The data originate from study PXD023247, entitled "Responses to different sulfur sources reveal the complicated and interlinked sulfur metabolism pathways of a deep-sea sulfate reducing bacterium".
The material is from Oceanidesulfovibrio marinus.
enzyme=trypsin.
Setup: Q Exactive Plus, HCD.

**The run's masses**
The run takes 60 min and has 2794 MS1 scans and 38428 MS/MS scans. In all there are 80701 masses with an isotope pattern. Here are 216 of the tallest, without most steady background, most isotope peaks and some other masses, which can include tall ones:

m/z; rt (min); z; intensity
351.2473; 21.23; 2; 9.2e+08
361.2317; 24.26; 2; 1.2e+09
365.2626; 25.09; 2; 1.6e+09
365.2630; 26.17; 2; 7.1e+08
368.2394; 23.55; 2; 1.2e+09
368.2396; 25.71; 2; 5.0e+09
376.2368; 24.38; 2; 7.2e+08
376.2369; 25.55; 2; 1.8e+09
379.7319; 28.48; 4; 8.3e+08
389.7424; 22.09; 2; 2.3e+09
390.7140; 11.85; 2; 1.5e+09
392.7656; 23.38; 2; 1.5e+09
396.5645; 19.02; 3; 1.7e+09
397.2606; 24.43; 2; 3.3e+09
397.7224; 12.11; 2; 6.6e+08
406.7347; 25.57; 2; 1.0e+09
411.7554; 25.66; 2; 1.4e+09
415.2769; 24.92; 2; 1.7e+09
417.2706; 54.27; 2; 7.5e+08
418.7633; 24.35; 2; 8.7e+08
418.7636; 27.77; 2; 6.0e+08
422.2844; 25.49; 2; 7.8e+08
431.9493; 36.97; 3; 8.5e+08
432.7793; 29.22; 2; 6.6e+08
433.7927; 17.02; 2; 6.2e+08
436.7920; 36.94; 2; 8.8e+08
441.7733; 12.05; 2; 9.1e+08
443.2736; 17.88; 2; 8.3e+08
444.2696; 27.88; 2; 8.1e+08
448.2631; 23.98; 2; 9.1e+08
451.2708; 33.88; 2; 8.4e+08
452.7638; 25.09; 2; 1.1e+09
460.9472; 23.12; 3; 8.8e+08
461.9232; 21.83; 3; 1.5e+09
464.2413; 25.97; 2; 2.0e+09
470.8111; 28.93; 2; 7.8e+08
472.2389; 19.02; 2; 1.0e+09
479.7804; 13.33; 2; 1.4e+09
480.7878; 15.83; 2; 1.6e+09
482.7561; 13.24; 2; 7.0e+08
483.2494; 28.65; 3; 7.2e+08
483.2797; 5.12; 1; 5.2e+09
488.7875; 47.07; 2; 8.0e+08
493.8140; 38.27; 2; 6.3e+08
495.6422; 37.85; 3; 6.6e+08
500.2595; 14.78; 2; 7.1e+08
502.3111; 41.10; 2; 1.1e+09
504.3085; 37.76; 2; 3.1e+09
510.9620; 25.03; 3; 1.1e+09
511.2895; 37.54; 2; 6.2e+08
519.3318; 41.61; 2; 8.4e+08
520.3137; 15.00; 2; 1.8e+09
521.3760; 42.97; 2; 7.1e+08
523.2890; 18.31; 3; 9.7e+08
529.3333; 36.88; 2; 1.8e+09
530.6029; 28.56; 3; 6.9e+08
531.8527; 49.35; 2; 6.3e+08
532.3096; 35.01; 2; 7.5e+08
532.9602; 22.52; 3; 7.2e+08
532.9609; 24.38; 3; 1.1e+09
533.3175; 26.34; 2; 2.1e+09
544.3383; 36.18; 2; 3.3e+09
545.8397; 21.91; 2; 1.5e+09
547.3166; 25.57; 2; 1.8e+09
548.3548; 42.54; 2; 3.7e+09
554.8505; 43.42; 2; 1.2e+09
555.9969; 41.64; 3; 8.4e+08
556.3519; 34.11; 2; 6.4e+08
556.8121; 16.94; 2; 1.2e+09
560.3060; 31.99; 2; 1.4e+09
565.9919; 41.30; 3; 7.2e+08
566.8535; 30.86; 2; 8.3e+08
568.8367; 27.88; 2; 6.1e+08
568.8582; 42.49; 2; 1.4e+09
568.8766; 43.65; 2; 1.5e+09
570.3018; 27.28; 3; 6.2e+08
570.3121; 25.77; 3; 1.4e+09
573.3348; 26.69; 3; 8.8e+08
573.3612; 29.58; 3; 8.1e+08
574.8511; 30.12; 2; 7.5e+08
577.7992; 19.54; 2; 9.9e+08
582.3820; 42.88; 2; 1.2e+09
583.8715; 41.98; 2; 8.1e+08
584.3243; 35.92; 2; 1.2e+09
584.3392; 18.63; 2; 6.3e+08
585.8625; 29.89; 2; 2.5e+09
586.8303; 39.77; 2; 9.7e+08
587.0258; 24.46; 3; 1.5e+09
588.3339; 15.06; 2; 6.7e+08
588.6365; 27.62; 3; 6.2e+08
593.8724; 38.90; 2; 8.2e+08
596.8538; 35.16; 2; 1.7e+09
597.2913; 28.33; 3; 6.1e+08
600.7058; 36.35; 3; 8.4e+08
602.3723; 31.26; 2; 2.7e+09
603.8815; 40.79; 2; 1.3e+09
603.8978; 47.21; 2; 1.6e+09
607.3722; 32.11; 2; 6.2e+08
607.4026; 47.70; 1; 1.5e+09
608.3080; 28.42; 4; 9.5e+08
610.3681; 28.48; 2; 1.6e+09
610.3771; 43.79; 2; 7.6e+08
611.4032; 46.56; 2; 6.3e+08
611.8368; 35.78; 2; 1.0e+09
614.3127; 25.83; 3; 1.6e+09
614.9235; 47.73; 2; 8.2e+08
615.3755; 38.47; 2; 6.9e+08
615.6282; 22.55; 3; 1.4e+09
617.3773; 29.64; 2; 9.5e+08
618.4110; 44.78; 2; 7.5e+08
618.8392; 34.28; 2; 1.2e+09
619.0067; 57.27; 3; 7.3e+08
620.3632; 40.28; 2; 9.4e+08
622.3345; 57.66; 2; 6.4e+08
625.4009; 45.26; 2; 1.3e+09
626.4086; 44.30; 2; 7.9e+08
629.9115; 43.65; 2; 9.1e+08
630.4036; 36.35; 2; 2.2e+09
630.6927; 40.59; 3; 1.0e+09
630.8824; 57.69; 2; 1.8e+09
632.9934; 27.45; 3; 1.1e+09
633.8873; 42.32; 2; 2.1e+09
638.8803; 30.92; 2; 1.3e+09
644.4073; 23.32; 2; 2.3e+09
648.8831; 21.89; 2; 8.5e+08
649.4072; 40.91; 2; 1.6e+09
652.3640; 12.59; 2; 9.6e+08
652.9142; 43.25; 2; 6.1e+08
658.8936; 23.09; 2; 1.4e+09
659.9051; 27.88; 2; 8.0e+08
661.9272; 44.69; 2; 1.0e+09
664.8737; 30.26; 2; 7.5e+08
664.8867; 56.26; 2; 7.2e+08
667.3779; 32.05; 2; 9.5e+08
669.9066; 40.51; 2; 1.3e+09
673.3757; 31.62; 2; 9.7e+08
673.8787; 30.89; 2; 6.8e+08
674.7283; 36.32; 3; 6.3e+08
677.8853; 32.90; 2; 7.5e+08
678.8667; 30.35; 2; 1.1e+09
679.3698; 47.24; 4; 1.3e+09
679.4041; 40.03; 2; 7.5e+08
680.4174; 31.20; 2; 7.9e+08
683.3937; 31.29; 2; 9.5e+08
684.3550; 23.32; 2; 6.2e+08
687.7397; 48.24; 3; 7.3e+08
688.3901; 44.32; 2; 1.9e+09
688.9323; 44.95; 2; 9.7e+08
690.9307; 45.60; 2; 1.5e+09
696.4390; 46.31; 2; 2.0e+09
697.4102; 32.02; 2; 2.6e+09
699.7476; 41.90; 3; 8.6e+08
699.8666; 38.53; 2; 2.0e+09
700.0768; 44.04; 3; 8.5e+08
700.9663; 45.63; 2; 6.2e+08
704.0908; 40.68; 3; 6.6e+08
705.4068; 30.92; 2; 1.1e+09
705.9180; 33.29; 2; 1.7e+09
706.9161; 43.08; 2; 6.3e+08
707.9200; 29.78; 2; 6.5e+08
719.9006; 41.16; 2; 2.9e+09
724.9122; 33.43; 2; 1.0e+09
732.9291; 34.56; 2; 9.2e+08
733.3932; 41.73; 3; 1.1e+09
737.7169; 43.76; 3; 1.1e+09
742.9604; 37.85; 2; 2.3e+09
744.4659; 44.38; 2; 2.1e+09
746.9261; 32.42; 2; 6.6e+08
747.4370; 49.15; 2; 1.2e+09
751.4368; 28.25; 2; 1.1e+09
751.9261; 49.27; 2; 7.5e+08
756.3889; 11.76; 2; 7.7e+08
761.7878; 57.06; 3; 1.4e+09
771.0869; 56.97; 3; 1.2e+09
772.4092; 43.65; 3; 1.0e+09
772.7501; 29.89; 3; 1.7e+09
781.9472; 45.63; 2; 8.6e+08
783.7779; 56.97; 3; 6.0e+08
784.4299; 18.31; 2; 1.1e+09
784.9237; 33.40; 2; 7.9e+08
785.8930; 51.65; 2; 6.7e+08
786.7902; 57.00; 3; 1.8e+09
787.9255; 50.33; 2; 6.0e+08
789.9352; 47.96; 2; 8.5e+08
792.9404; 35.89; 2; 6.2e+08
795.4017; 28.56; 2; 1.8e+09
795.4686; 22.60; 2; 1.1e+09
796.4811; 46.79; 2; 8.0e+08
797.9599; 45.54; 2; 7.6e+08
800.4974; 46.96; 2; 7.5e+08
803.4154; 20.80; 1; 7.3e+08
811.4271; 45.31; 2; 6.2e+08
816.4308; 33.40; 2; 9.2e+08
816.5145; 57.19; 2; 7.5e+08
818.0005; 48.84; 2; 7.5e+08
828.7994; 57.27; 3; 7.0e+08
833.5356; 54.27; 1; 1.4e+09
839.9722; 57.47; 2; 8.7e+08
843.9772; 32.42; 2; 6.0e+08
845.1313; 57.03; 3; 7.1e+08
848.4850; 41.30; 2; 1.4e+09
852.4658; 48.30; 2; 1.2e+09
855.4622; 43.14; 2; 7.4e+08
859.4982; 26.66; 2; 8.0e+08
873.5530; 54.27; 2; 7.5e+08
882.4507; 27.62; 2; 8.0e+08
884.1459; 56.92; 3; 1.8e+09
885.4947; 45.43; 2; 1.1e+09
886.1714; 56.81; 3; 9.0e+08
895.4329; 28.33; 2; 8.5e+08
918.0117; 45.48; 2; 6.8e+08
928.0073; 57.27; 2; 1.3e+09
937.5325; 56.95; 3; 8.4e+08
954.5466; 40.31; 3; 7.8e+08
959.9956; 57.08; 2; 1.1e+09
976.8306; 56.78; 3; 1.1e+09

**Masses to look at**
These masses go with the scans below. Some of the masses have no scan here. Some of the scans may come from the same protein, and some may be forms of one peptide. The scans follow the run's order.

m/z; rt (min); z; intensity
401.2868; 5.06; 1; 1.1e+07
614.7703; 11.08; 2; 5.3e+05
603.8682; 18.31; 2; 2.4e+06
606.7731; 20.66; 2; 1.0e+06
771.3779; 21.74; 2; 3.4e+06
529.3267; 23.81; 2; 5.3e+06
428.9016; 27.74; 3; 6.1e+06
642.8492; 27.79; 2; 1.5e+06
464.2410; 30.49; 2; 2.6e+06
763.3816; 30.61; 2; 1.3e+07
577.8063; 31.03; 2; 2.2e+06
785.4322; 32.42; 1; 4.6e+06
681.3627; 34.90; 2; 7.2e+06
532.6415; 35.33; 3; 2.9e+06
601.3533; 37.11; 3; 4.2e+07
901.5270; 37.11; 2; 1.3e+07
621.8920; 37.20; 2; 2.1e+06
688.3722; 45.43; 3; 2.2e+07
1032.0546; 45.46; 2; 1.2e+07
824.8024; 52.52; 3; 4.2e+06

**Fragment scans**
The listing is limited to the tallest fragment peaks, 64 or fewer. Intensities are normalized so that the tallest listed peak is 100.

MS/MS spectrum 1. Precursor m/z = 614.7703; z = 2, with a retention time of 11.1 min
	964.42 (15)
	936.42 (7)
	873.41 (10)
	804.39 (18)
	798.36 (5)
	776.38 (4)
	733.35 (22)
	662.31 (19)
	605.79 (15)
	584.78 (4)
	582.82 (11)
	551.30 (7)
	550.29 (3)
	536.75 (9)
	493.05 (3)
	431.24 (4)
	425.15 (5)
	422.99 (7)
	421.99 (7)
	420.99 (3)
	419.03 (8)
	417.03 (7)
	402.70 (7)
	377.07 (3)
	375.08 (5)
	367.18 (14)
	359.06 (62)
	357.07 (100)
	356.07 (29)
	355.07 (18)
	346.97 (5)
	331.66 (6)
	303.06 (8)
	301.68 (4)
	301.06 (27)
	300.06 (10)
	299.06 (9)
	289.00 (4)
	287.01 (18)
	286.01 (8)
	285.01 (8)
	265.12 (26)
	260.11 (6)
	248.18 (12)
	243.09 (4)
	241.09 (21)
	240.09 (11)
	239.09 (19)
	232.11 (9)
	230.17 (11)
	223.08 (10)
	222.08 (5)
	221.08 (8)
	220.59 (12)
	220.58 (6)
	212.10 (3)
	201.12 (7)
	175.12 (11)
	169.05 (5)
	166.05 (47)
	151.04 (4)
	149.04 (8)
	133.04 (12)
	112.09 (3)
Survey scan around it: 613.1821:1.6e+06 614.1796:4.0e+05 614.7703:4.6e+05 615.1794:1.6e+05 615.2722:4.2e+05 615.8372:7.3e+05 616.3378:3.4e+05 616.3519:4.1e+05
Potential peptides:
1. (tmt)-C(cam)SGQAAC(cam)VM(ox) (very high, 99%)
From: Phosphate/phosphite/phosphonate ABC transporter substrate-binding protein (E8L03_10845, A0ABX6NFL9)
Marked peaks: [(166.05, "y1"), (265.12, "y2"), (733.35, "b5"), (662.31, "b4"), (804.39, "b6"), (964.42, "b7"), (133.04, "immonium C(cam)"), (230.17, "cleaved tag"), (936.42, "a7"), (201.12, "y2-64"), (425.15, "y3")]

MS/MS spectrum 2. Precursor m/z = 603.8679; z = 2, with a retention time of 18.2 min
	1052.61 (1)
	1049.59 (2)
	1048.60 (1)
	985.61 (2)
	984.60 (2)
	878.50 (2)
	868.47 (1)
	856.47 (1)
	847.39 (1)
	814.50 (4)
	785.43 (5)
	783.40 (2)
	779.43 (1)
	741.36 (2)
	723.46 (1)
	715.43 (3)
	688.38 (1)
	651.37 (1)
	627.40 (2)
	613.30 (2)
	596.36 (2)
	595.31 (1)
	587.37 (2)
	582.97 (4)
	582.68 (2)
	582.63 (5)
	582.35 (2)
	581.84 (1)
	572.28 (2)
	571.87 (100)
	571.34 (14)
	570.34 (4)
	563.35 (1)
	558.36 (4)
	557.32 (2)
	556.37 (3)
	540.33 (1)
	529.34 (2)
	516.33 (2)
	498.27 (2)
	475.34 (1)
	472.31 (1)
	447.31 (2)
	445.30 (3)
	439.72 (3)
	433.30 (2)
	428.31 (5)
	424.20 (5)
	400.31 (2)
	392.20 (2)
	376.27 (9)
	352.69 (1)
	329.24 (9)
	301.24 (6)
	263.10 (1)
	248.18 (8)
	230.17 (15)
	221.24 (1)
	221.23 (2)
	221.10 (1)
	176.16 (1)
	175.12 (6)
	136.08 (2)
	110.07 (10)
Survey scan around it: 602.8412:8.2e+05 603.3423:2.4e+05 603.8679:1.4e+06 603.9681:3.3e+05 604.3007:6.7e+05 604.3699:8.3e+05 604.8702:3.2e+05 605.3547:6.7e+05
Potential peptides:
1. (tmt)-VVQAM(ox)GK(tmt) (high, 90%)
From: Hydrogenase expression/formation protein HypE (hypE, A0ABX6NI24)
Marked peaks: [(571.87, "parent-64^2"), (230.17, "cleaved tag"), (376.27, "y1"), (329.24, "b1"), (301.24, "a1"), (428.31, "b2"), (814.50, "y6-64"), (715.43, "y5-64"), (556.37, "b3"), (433.30, "y2"), (627.40, "b4"), (587.37, "y4-64"), (516.33, "y3-64"), (400.31, "a2"), (878.50, "y6"), (651.37, "y4"), (779.43, "y5")]

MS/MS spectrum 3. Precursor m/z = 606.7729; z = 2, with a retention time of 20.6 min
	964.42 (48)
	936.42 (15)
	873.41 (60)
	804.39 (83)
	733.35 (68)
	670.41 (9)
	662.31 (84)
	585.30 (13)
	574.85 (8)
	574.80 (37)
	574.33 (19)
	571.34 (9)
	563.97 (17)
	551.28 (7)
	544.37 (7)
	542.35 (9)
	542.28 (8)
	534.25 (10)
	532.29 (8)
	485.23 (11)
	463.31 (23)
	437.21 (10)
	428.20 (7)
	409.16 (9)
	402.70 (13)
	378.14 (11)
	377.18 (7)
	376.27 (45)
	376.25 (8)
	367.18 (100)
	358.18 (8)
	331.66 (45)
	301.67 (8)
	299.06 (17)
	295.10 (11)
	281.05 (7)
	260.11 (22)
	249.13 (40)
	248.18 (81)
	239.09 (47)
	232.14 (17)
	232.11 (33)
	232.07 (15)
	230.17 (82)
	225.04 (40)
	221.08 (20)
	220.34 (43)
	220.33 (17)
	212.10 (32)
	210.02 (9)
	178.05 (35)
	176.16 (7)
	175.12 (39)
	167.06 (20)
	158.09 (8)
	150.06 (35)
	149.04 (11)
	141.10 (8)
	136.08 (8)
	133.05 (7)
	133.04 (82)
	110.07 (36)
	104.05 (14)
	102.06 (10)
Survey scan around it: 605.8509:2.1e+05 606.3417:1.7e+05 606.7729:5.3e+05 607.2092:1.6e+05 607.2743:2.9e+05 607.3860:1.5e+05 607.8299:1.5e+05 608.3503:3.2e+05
Relative to scan 1, the neutral mass is about 15.99 Da lighter. Recurring here: that scan's b4, b5, b6 and b7. Shifted by that mass: that scan's y1 to 150.06, y2 to 249.13, y3 to 409.16.
Potential peptides:
1. (tmt)-C(cam)SGQAAC(cam)VM (very high, 99%)
From: Phosphate/phosphite/phosphonate ABC transporter substrate-binding protein (E8L03_10845, A0ABX6NFL9)
Marked peaks: [(662.31, "b4"), (804.39, "b6"), (230.17, "cleaved tag"), (133.04, "immonium C(cam)"), (733.35, "b5"), (964.42, "b7"), (249.13, "y2"), (150.06, "y1"), (936.42, "a7"), (104.05, "immonium M"), (534.25, "b3"), (409.16, "y3")]

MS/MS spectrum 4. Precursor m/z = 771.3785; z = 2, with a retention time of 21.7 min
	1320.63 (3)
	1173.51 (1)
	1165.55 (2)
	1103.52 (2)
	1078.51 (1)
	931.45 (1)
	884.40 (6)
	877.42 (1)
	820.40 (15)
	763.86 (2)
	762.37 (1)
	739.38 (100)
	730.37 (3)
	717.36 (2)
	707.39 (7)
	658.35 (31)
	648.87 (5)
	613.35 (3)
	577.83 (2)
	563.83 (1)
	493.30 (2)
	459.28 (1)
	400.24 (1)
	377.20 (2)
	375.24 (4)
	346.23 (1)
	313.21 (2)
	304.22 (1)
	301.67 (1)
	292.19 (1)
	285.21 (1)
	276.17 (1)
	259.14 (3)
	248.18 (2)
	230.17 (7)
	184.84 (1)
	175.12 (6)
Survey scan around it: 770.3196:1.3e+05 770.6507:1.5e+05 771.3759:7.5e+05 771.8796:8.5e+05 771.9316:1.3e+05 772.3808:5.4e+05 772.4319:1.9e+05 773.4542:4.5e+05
Potential peptides:
1. (tmt)-M(ox)SFGTDGPEVTR (very high, 99%)
From: Aldo/keto reductase (DQK91_06455, A0A6P1ZM77)
Marked peaks: [(739.38, "parent-64^2"), (658.35, "y6"), (820.40, "b6-64"), (230.17, "cleaved tag"), (175.12, "y1"), (884.40, "b6"), (375.24, "y3"), (259.14, "y2-17"), (1165.55, "y11"), (377.20, "b1"), (1103.52, "b9-64"), (400.24, "b2-64"), (1078.51, "y10"), (762.37, "parent-18^2"), (877.42, "b7-64"), (276.17, "y2"), (931.45, "y9")]

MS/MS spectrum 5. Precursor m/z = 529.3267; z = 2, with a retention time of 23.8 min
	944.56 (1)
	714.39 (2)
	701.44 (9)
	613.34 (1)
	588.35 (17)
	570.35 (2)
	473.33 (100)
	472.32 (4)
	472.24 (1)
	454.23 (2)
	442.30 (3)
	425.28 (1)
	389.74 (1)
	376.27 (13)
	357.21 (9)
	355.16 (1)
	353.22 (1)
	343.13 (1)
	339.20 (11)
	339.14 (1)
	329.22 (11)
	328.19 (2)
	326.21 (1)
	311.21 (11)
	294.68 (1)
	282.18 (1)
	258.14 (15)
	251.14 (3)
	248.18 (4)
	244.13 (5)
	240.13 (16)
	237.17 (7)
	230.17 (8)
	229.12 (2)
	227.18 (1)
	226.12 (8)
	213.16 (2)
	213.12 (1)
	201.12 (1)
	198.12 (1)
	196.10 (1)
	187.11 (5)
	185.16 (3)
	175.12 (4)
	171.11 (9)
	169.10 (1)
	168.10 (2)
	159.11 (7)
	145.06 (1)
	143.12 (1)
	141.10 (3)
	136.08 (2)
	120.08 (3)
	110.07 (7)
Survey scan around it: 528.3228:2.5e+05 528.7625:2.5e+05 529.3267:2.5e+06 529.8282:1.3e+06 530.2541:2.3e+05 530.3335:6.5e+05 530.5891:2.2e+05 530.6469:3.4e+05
Potential peptides:
1. IGSVIDPK(tmt) (very high, 99%)
From: Hydrogenase expression/formation protein HypE (hypE, A0ABX6NI24)
Marked peaks: [(473.33, "y2"), (588.35, "y3"), (240.13, "b3-18"), (258.14, "b3"), (376.27, "y1"), (339.20, "b4-18"), (329.22, "a4"), (701.44, "y4"), (171.11, "b2"), (357.21, "b4"), (226.12, "int GSV-18"), (230.17, "cleaved tag"), (159.11, "int SV-28"), (187.11, "int SV"), (244.13, "int GSV"), (185.16, "int VI-28"), (229.12, "int ID"), (213.16, "int VI"), (328.19, "int VID"), (570.35, "y3-18"), (944.56, "y7"), (169.10, "int SV-18"), (145.06, "int GS"), (143.12, "a2"), (201.12, "int ID-28")]

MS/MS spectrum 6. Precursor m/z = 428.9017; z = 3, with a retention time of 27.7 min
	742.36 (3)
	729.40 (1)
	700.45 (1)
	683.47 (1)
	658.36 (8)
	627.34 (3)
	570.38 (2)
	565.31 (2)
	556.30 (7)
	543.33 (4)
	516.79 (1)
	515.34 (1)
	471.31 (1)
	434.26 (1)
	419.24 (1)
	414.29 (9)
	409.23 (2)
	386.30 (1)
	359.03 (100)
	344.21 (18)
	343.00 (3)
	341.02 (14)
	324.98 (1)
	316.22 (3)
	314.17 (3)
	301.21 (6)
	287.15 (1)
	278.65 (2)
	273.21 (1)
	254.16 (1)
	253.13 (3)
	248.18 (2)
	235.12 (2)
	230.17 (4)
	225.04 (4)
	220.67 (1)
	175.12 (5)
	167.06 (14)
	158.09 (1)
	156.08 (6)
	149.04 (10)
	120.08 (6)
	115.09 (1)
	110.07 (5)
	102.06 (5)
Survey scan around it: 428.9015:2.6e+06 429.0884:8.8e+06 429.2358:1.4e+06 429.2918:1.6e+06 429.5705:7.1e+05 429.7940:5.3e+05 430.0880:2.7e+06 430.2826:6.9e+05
Potential peptides:
1. (tmt)-ALEDAFRPH (very high, 99%)
From: Aldo/keto reductase (DQK91_06455, A0A6P1ZM77)
Marked peaks: [(414.29, "b2"), (658.36, "b4"), (556.30, "y4"), (156.08, "y1"), (301.21, "b1"), (120.08, "immonium F"), (110.07, "immonium H"), (102.06, "immonium E"), (543.33, "b3"), (230.17, "cleaved tag"), (253.13, "y2"), (627.34, "y5"), (314.17, "y5^2"), (742.36, "y6"), (409.23, "y3"), (235.12, "y2-18"), (278.65, "y4^2"), (565.31, "b8^2"), (516.79, "b7^2"), (729.40, "b5"), (515.34, "a3"), (273.21, "a1"), (386.30, "a2")]

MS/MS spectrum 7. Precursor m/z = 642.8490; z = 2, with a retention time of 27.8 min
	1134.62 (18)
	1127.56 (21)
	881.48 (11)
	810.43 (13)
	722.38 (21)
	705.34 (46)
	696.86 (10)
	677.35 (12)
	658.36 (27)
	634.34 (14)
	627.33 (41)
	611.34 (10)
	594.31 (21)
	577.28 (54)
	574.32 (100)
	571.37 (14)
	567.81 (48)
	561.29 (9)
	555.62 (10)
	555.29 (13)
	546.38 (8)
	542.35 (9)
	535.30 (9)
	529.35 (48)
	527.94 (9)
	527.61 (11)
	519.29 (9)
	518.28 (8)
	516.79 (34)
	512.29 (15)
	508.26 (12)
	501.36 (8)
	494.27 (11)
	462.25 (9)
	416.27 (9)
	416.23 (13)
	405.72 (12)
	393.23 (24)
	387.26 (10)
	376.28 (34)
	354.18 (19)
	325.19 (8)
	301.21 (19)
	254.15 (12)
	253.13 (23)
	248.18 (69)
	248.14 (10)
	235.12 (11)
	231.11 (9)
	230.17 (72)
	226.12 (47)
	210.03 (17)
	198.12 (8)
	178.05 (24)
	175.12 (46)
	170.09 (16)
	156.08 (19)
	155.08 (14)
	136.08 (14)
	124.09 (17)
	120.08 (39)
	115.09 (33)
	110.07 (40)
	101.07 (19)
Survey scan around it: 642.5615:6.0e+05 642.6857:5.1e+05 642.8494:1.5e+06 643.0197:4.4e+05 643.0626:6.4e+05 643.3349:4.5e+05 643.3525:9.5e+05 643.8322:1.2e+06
Potential peptides:
1. (tmt)-ALEDAFRPH (low, 40%)
From: Aldo/keto reductase (DQK91_06455, A0A6P1ZM77), if the peptide is right
Marked peaks: [(230.17, "cleaved tag"), (627.33, "y5"), (110.07, "immonium H"), (120.08, "immonium F"), (516.79, "b7^2"), (658.36, "b4"), (253.13, "y2"), (156.08, "y1"), (301.21, "b1"), (634.34, "parent-17^2"), (235.12, "y2-18")]

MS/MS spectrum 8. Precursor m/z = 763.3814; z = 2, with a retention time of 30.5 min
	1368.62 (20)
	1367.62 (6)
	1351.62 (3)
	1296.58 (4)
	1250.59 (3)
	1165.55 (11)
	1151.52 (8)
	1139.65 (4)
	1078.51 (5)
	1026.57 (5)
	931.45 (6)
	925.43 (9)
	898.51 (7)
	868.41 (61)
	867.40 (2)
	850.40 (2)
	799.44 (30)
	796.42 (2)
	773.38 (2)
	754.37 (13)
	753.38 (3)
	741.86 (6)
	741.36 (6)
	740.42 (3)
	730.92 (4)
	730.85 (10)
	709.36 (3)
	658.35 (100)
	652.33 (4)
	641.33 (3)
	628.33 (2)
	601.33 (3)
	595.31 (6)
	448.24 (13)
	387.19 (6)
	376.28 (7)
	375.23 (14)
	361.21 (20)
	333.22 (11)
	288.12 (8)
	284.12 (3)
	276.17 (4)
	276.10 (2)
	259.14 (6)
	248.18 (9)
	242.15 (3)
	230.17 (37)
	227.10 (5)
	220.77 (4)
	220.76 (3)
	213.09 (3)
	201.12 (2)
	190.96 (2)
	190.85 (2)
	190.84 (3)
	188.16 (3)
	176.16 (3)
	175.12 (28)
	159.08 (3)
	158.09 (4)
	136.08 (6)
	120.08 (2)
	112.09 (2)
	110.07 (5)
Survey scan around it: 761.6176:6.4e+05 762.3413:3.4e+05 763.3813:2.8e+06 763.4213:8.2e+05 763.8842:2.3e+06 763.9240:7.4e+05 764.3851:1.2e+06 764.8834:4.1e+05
Relative to scan 4, this peptide measures about 15.99 Da lighter. The peaks in common include that scan's y1, y2, y3, y6, y9, y10 and y11. Moved by the same mass: scan 4's b1 to 361.21, b6 to 868.41.
Potential peptides:
1. (tmt)-MSFGTDGPEVTR (very high, 99%)
From: Aldo/keto reductase (DQK91_06455, A0A6P1ZM77)
Marked peaks: [(658.35, "y6"), (868.41, "b6"), (230.17, "cleaved tag"), (175.12, "y1"), (361.21, "b1"), (375.23, "y3"), (448.24, "b2"), (754.37, "parent-18^2"), (333.22, "a1"), (1165.55, "y11"), (925.43, "b7"), (1151.52, "b9"), (259.14, "y2-17"), (595.31, "b3"), (931.45, "y9"), (1078.51, "y10"), (227.10, "int PE"), (276.17, "y2"), (158.09, "y1-17"), (652.33, "b4"), (159.08, "int GT"), (753.38, "b5"), (1250.59, "b10"), (284.12, "int GPE"), (641.33, "y6-17"), (601.33, "y5"), (112.09, "immonium R-17"), (201.12, "int VT"), (850.40, "b6-18"), (120.08, "immonium F"), (773.38, "y7")]

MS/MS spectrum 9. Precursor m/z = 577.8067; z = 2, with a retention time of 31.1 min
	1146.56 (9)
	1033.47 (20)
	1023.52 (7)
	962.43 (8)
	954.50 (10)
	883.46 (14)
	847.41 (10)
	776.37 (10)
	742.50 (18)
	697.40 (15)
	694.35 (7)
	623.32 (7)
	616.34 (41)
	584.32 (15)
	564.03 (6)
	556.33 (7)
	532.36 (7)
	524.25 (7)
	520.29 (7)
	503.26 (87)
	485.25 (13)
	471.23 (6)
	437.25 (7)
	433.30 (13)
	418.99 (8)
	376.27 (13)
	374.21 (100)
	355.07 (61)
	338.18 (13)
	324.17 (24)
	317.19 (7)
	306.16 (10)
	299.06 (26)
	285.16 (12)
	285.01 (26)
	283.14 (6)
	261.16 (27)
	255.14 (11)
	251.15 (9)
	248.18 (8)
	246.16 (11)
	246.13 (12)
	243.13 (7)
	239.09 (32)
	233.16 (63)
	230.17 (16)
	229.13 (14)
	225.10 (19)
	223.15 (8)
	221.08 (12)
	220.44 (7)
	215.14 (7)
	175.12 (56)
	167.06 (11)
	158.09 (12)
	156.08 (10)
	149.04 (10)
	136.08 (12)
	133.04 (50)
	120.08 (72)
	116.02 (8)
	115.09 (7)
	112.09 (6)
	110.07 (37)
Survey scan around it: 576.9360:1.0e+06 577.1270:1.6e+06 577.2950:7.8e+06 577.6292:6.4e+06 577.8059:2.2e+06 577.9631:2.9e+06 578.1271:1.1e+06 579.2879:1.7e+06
Potential peptides:
1. (tmt)-FEETFPR (high, 85%)
From: Glycosyl transferase family 28 C-terminal domain-containing protein (DQK91_08390, A0A6P1ZHE2)
Marked peaks: [(503.26, "y4-17"), (120.08, "immonium F"), (175.12, "y1"), (230.17, "cleaved tag"), (158.09, "y1-17"), (255.14, "y2-17"), (520.29, "y4"), (112.09, "immonium R-17")]

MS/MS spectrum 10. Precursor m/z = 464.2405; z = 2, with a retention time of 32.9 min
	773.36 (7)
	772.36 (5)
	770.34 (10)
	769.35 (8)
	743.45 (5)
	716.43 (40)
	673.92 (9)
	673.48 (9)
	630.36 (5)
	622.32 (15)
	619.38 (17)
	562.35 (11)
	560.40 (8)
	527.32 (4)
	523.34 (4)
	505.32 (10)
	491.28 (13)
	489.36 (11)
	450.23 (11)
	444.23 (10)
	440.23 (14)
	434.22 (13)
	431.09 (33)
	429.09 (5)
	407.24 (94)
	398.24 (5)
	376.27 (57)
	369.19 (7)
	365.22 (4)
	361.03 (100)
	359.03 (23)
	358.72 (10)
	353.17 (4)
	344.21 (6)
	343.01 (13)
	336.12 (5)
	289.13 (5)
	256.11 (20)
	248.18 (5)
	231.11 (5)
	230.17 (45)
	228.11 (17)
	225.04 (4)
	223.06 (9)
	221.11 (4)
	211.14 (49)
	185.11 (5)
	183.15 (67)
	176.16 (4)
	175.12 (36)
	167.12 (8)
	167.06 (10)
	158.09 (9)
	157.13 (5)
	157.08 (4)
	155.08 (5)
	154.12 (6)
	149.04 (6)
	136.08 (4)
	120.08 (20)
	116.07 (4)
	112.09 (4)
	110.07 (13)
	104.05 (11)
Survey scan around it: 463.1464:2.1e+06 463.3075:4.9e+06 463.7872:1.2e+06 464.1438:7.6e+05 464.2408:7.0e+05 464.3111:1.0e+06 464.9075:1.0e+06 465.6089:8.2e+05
Potential peptides: none found

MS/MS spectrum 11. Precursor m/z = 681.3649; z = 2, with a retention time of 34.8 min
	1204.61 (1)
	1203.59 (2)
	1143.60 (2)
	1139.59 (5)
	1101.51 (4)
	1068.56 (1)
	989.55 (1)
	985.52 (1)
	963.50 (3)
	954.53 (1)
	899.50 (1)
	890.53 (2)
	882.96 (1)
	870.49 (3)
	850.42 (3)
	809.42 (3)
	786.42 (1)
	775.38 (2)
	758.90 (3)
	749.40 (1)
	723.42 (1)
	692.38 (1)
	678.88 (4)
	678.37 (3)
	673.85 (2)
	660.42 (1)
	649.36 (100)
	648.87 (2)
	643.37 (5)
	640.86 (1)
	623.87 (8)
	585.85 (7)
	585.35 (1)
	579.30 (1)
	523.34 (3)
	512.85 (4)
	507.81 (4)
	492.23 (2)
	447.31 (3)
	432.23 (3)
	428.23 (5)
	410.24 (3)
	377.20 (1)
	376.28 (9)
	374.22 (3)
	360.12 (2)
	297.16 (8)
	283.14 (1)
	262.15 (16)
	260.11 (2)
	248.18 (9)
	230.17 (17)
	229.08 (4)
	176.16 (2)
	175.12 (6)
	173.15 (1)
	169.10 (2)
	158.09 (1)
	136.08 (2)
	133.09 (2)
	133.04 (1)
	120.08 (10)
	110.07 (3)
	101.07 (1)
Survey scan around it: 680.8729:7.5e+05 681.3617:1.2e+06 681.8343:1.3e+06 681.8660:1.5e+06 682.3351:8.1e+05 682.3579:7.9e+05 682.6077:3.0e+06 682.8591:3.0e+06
Potential peptides:
1. (tmt)-M(ox)DFAEFK(tmt) (high, 90%)
From: Phosphate/phosphite/phosphonate ABC transporter substrate-binding protein (E8L03_10845, A0ABX6NFL9)
Marked peaks: [(649.36, "parent-64^2"), (230.17, "cleaved tag"), (120.08, "immonium F"), (376.28, "y1"), (428.23, "b2-64"), (870.49, "y5"), (523.34, "y2"), (775.38, "b5-64"), (492.23, "b2"), (985.52, "y6"), (377.20, "b1"), (723.42, "y4")]

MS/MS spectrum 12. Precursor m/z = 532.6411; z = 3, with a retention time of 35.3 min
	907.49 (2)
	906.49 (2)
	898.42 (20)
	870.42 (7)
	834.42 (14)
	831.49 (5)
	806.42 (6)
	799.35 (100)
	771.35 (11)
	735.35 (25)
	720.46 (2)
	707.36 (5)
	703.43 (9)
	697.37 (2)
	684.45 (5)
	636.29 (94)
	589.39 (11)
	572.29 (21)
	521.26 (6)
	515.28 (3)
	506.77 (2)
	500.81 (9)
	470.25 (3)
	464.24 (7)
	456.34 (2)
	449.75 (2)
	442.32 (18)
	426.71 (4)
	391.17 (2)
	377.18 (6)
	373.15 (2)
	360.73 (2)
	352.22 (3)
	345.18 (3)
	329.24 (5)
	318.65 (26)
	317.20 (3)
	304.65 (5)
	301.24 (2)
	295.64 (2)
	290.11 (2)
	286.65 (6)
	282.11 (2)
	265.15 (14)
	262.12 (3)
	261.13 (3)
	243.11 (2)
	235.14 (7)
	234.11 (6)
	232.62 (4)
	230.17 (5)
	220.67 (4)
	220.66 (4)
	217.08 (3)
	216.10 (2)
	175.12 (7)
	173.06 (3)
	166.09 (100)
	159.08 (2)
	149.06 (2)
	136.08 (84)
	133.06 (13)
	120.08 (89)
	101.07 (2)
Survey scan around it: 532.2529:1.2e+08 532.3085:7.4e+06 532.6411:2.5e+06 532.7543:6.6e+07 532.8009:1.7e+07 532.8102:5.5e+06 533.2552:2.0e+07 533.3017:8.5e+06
Potential peptides:
1. (tmt)-LLLDAGSGGLASHR (high, 90%)
From: Hydrogenase expression/formation protein HypE (hypE, A0ABX6NI24)
Marked peaks: [(175.12, "y1"), (230.17, "cleaved tag"), (684.45, "b4"), (470.25, "y4"), (456.34, "b2"), (697.37, "y7")]

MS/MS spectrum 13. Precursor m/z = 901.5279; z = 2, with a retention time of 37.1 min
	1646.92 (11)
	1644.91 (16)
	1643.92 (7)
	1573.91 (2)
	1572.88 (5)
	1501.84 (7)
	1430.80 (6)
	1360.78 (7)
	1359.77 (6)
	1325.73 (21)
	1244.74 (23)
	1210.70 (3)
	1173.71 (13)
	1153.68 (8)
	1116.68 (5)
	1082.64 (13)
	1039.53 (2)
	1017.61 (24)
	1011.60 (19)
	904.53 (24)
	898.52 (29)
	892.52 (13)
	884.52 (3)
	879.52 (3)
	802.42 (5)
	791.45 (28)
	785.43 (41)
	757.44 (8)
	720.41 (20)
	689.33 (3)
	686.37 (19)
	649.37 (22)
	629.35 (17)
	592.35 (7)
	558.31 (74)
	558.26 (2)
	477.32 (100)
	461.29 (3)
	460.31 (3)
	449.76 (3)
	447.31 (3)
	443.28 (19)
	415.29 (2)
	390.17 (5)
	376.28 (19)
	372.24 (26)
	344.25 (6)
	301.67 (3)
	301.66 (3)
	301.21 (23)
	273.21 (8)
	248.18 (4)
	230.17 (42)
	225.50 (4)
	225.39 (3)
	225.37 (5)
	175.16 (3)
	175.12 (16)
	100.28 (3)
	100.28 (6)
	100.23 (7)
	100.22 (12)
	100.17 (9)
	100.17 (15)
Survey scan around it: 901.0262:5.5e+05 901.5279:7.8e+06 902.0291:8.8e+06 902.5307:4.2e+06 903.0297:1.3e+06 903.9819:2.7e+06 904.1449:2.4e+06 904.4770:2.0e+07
Potential peptides:
1. (tmt)-AAADAGVIIAAGDTK(tmt) (very high, 99%)
From: Hydrogenase expression/formation protein HypE (hypE, A0ABX6NI24)
Marked peaks: [(477.32, "y2"), (558.31, "b4"), (230.17, "cleaved tag"), (785.43, "b7"), (898.52, "b8"), (791.45, "y6"), (372.24, "b2"), (1017.61, "y8"), (904.53, "y7"), (1244.74, "y11"), (301.21, "b1"), (649.37, "y4"), (1325.73, "b13"), (720.41, "y5"), (443.28, "b3"), (686.37, "b6"), (376.28, "y1"), (1011.60, "b9"), (629.35, "b5"), (892.52, "parent-18^2"), (1173.71, "y10"), (1082.64, "b10"), (757.44, "a7"), (273.21, "a1"), (1153.68, "b11"), (592.35, "y3"), (1360.78, "y12 13C"), (1501.84, "y14"), (1430.80, "y13"), (1359.77, "y12"), (344.25, "a2"), (1116.68, "y9"), (1210.70, "b12"), (415.29, "a3")]

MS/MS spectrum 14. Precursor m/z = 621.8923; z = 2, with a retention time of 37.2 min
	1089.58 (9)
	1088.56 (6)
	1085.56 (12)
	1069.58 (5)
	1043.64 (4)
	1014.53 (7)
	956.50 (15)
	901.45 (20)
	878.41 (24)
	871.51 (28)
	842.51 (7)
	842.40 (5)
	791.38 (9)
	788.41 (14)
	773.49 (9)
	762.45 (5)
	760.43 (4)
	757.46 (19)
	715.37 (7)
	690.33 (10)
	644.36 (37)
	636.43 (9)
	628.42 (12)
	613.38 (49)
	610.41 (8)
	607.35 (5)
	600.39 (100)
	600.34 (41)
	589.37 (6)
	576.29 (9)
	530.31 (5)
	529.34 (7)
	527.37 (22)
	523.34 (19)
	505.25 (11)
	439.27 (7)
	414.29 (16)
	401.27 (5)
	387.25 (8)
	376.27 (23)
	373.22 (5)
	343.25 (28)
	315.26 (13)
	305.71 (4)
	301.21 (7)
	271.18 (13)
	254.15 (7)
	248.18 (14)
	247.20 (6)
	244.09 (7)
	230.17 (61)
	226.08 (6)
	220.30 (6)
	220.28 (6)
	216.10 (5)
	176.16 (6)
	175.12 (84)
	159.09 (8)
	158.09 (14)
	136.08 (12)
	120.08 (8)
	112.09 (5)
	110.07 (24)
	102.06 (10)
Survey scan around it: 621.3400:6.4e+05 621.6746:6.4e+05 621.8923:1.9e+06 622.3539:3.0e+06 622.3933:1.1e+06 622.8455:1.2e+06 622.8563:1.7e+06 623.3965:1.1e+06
Potential peptides: no peptide assigned
Part of the spectrum fits: (tmt)-LWDGSPAIR (2+, m/z 622.35): y1 175.12, b2 529.34, y6 600.34, b3 644.36, y7 715.37, b5 788.41, y8 901.45, b7 956.50, b8 1069.58

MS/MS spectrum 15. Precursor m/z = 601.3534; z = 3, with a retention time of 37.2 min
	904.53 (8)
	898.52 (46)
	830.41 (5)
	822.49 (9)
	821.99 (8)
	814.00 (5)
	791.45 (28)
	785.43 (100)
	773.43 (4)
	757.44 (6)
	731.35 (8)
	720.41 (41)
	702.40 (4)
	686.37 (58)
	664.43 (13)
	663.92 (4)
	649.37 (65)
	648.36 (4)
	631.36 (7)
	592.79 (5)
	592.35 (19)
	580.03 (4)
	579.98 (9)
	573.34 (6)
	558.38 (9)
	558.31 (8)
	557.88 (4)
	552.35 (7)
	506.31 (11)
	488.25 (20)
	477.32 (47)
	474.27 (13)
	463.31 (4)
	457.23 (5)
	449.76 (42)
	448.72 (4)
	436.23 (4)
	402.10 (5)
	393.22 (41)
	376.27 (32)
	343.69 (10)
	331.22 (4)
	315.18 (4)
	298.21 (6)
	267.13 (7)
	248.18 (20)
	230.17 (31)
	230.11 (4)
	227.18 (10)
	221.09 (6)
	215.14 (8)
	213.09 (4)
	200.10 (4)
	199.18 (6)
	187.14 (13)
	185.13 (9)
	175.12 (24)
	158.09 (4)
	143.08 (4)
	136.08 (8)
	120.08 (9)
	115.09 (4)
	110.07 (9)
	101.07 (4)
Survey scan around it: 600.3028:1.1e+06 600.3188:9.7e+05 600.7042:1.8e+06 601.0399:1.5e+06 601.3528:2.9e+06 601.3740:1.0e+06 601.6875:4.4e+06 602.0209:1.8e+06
Same neutral mass as scan 13, at another charge and at about the same time. Recurring here: scan 13's b8, y1, y2, y3, y4, y5, y6 and y7.
Potential peptides:
1. (tmt)-AAADAGVIIAAGDTK(tmt) (very high, 99%)
From: Hydrogenase expression/formation protein HypE (hypE, A0ABX6NI24)
Marked peaks: [(785.43, "b7"), (649.37, "y4"), (686.37, "b6"), (477.32, "y2"), (898.52, "b8"), (720.41, "y5"), (376.27, "y1"), (230.17, "cleaved tag"), (791.45, "y6"), (592.35, "y3"), (227.18, "int II"), (185.13, "int IA"), (904.53, "y7"), (558.31, "b4"), (631.36, "y4-18"), (199.18, "int II-28"), (757.44, "a7"), (298.21, "int IIA"), (143.08, "int AA"), (773.43, "y6-18"), (702.40, "y5-18"), (115.09, "int AA-28"), (200.10, "int AAG")]

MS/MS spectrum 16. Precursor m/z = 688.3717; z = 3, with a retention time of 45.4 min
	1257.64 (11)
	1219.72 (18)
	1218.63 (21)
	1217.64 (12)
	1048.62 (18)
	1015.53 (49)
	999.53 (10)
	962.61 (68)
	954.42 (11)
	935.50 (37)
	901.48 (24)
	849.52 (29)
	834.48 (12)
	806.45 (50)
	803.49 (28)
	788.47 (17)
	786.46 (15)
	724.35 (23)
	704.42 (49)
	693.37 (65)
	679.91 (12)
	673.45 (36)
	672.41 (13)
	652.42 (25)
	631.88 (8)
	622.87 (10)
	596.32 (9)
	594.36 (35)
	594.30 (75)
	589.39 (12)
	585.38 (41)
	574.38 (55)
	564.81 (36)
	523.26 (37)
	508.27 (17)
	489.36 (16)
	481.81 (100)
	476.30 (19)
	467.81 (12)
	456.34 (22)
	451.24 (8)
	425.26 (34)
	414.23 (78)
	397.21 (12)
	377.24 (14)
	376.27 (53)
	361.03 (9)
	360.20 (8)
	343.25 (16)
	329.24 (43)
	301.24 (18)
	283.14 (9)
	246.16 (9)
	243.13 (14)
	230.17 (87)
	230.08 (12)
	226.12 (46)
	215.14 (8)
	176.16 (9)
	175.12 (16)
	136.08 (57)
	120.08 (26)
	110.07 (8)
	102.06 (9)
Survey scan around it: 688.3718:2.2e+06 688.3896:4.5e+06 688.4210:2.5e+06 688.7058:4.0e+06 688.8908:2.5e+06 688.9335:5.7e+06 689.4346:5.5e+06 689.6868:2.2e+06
Potential peptides:
1. (tmt)-ILESNDNLELVAYNAR (very high, 99%)
From: Glyceraldehyde-3-phosphate dehydrogenase (gap, A0A6P1ZG86)
Marked peaks: [(230.17, "cleaved tag"), (594.30, "y5"), (693.37, "y6"), (136.08, "immonium Y"), (806.45, "y7"), (1015.53, "b7"), (585.38, "b3"), (935.50, "y8"), (523.26, "y4"), (901.48, "b6"), (456.34, "b2"), (343.25, "b1"), (175.12, "y1"), (786.46, "b5"), (672.41, "b4"), (1257.64, "b9"), (102.06, "immonium E"), (246.16, "y2"), (360.20, "y3")]
Looks chimeric with: (tmt)-VFIDVPTK(tmt) (2+, m/z 688.93): y1 376.27, b2 476.30, y3 574.38, b3 589.39, y4 673.45, b4 704.42, y5 788.47, b5 803.49, y7 1048.62

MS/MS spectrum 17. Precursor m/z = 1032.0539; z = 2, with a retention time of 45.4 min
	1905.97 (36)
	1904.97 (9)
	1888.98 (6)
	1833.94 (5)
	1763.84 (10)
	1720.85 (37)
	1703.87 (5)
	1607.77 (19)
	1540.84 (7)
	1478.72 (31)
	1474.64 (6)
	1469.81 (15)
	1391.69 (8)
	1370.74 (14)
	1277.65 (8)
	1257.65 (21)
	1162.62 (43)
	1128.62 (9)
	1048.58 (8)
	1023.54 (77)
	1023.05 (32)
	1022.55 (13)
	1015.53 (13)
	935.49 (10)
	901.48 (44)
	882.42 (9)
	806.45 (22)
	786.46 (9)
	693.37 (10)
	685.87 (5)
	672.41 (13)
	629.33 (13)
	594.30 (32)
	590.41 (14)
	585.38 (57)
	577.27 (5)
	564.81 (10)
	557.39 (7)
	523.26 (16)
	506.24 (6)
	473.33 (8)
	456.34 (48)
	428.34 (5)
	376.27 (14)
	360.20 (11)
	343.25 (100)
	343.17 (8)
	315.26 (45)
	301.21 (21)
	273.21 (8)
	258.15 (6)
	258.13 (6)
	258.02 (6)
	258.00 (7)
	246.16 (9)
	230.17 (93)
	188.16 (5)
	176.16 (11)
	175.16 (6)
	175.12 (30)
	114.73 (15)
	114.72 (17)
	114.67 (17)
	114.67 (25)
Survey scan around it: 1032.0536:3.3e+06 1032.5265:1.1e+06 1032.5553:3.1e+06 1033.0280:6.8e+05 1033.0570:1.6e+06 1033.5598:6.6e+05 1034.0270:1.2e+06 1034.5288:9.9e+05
The same neutral mass as scan 16, in a different charge state and at about the same time. Recurring here: that scan's y1, y2, y3, y4, y5, y6, y7 and y8.
Potential peptides:
1. (tmt)-ILESNDNLELVAYNAR (very high, 99%)
From: Glyceraldehyde-3-phosphate dehydrogenase (gap, A0A6P1ZG86)
Marked peaks: [(343.25, "b1"), (230.17, "cleaved tag"), (1023.54, "parent-17^2"), (585.38, "b3"), (456.34, "b2"), (315.26, "a1"), (901.48, "b6"), (1162.62, "y10"), (1720.85, "y15"), (594.30, "y5"), (1023.05, "parent-18^2"), (1478.72, "y13"), (175.12, "y1"), (806.45, "y7"), (1257.65, "b9"), (1607.77, "y14"), (523.26, "y4"), (1469.81, "b11"), (1370.74, "b10"), (672.41, "b4"), (1015.53, "b7"), (360.20, "y3"), (935.49, "y8"), (693.37, "y6"), (786.46, "b5"), (246.16, "y2"), (1128.62, "b8"), (343.17, "y3-17"), (1391.69, "y12"), (1277.65, "y11"), (1048.58, "y9"), (557.39, "a3"), (1540.84, "b12"), (506.24, "y4-17"), (1888.98, "b15"), (577.27, "y5-17"), (428.34, "a2")]

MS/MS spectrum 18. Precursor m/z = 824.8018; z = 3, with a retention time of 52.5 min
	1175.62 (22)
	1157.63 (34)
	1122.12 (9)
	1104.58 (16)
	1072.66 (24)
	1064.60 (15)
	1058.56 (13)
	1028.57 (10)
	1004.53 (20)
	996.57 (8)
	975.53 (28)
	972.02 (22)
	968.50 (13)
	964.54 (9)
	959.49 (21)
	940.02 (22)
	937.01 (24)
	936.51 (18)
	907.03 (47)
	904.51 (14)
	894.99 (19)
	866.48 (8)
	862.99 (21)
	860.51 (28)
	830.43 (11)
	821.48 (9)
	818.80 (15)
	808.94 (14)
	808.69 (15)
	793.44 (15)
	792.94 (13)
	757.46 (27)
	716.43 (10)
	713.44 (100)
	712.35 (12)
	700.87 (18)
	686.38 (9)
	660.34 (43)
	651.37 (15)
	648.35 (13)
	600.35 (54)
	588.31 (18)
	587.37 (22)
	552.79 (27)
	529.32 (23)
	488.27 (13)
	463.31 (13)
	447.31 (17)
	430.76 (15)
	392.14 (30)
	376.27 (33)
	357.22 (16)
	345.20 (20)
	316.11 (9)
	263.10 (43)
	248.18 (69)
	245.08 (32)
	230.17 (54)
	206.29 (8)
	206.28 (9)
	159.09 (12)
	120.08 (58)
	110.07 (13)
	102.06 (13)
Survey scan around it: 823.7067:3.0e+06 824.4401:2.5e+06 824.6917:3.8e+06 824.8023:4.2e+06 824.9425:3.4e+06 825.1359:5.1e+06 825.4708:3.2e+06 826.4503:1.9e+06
Potential peptides:
1. (tmt)-DSLDAVEVWRPLAQSLSK(tmt) (very high, 99%)
From: Phosphate/phosphite/phosphonate ABC transporter substrate-binding protein (E8L03_10845, A0ABX6NFL9)
Marked peaks: [(230.17, "cleaved tag"), (907.03, "y14^2"), (660.34, "b4"), (376.27, "y1"), (757.46, "y11^2"), (1072.66, "y8"), (959.49, "b7"), (345.20, "b1"), (700.87, "b10^2"), (818.80, "parent-18^3"), (1064.60, "y17^2"), (102.06, "immonium E"), (463.31, "y2"), (1058.56, "b8"), (159.09, "immonium W"), (964.54, "y15^2")]

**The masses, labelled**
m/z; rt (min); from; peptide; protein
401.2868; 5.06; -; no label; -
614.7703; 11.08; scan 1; (tmt)-C(cam)SGQAAC(cam)VM(ox); Phosphate/phosphite/phosphonate ABC transporter substrate-binding protein (A0ABX6NFL9)
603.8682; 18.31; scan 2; (tmt)-VVQAM(ox)GK(tmt); hypE
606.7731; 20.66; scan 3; (tmt)-C(cam)SGQAAC(cam)VM; Phosphate/phosphite/phosphonate ABC transporter substrate-binding protein (A0ABX6NFL9)
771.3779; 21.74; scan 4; (tmt)-M(ox)SFGTDGPEVTR; Aldo/keto reductase (A0A6P1ZM77)
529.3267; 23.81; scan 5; IGSVIDPK(tmt); hypE
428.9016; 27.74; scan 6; (tmt)-ALEDAFRPH; Aldo/keto reductase (A0A6P1ZM77)
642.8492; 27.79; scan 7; (tmt)-ALEDAFRPH (only a guess); Aldo/keto reductase (A0A6P1ZM77), if the peptide is right
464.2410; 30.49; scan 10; no label; -
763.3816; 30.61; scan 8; (tmt)-MSFGTDGPEVTR; Aldo/keto reductase (A0A6P1ZM77)
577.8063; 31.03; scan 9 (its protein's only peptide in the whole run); (tmt)-FEETFPR; Glycosyl transferase family 28 C-terminal domain-containing protein (A0A6P1ZHE2) (rests on one peptide)
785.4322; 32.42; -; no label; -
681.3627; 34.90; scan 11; (tmt)-M(ox)DFAEFK(tmt); Phosphate/phosphite/phosphonate ABC transporter substrate-binding protein (A0ABX6NFL9)
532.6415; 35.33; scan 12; (tmt)-LLLDAGSGGLASHR; hypE
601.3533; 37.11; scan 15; (tmt)-AAADAGVIIAAGDTK(tmt); hypE
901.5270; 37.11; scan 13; (tmt)-AAADAGVIIAAGDTK(tmt); hypE
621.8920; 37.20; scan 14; no label; -
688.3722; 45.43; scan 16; (tmt)-ILESNDNLELVAYNAR; gap
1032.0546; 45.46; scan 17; (tmt)-ILESNDNLELVAYNAR; gap
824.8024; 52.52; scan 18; (tmt)-DSLDAVEVWRPLAQSLSK(tmt); Phosphate/phosphite/phosphonate ABC transporter substrate-binding protein (A0ABX6NFL9)

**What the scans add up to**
- Scans 1, 3, 11 and 18: 3 peptides of Phosphate/phosphite/phosphonate ABC transporter substrate-binding protein (E8L03_10845, A0ABX6NFL9). These scans cover residues 36-53, 161-167 and 169-177 of its 294 residues.
- Scans 2, 5, 12, 13 and 15: 4 peptides of Hydrogenase expression/formation protein HypE (hypE, A0ABX6NI24). These scans cover residues 4-17, 109-130 and 301-308 of its 342 residues.
- Scans 4, 6 and 8: 2 peptides of Aldo/keto reductase (DQK91_06455, A0A6P1ZM77). These scans cover residues 9-20 and 267-275 of its 286 residues. Scan 7 may belong here too.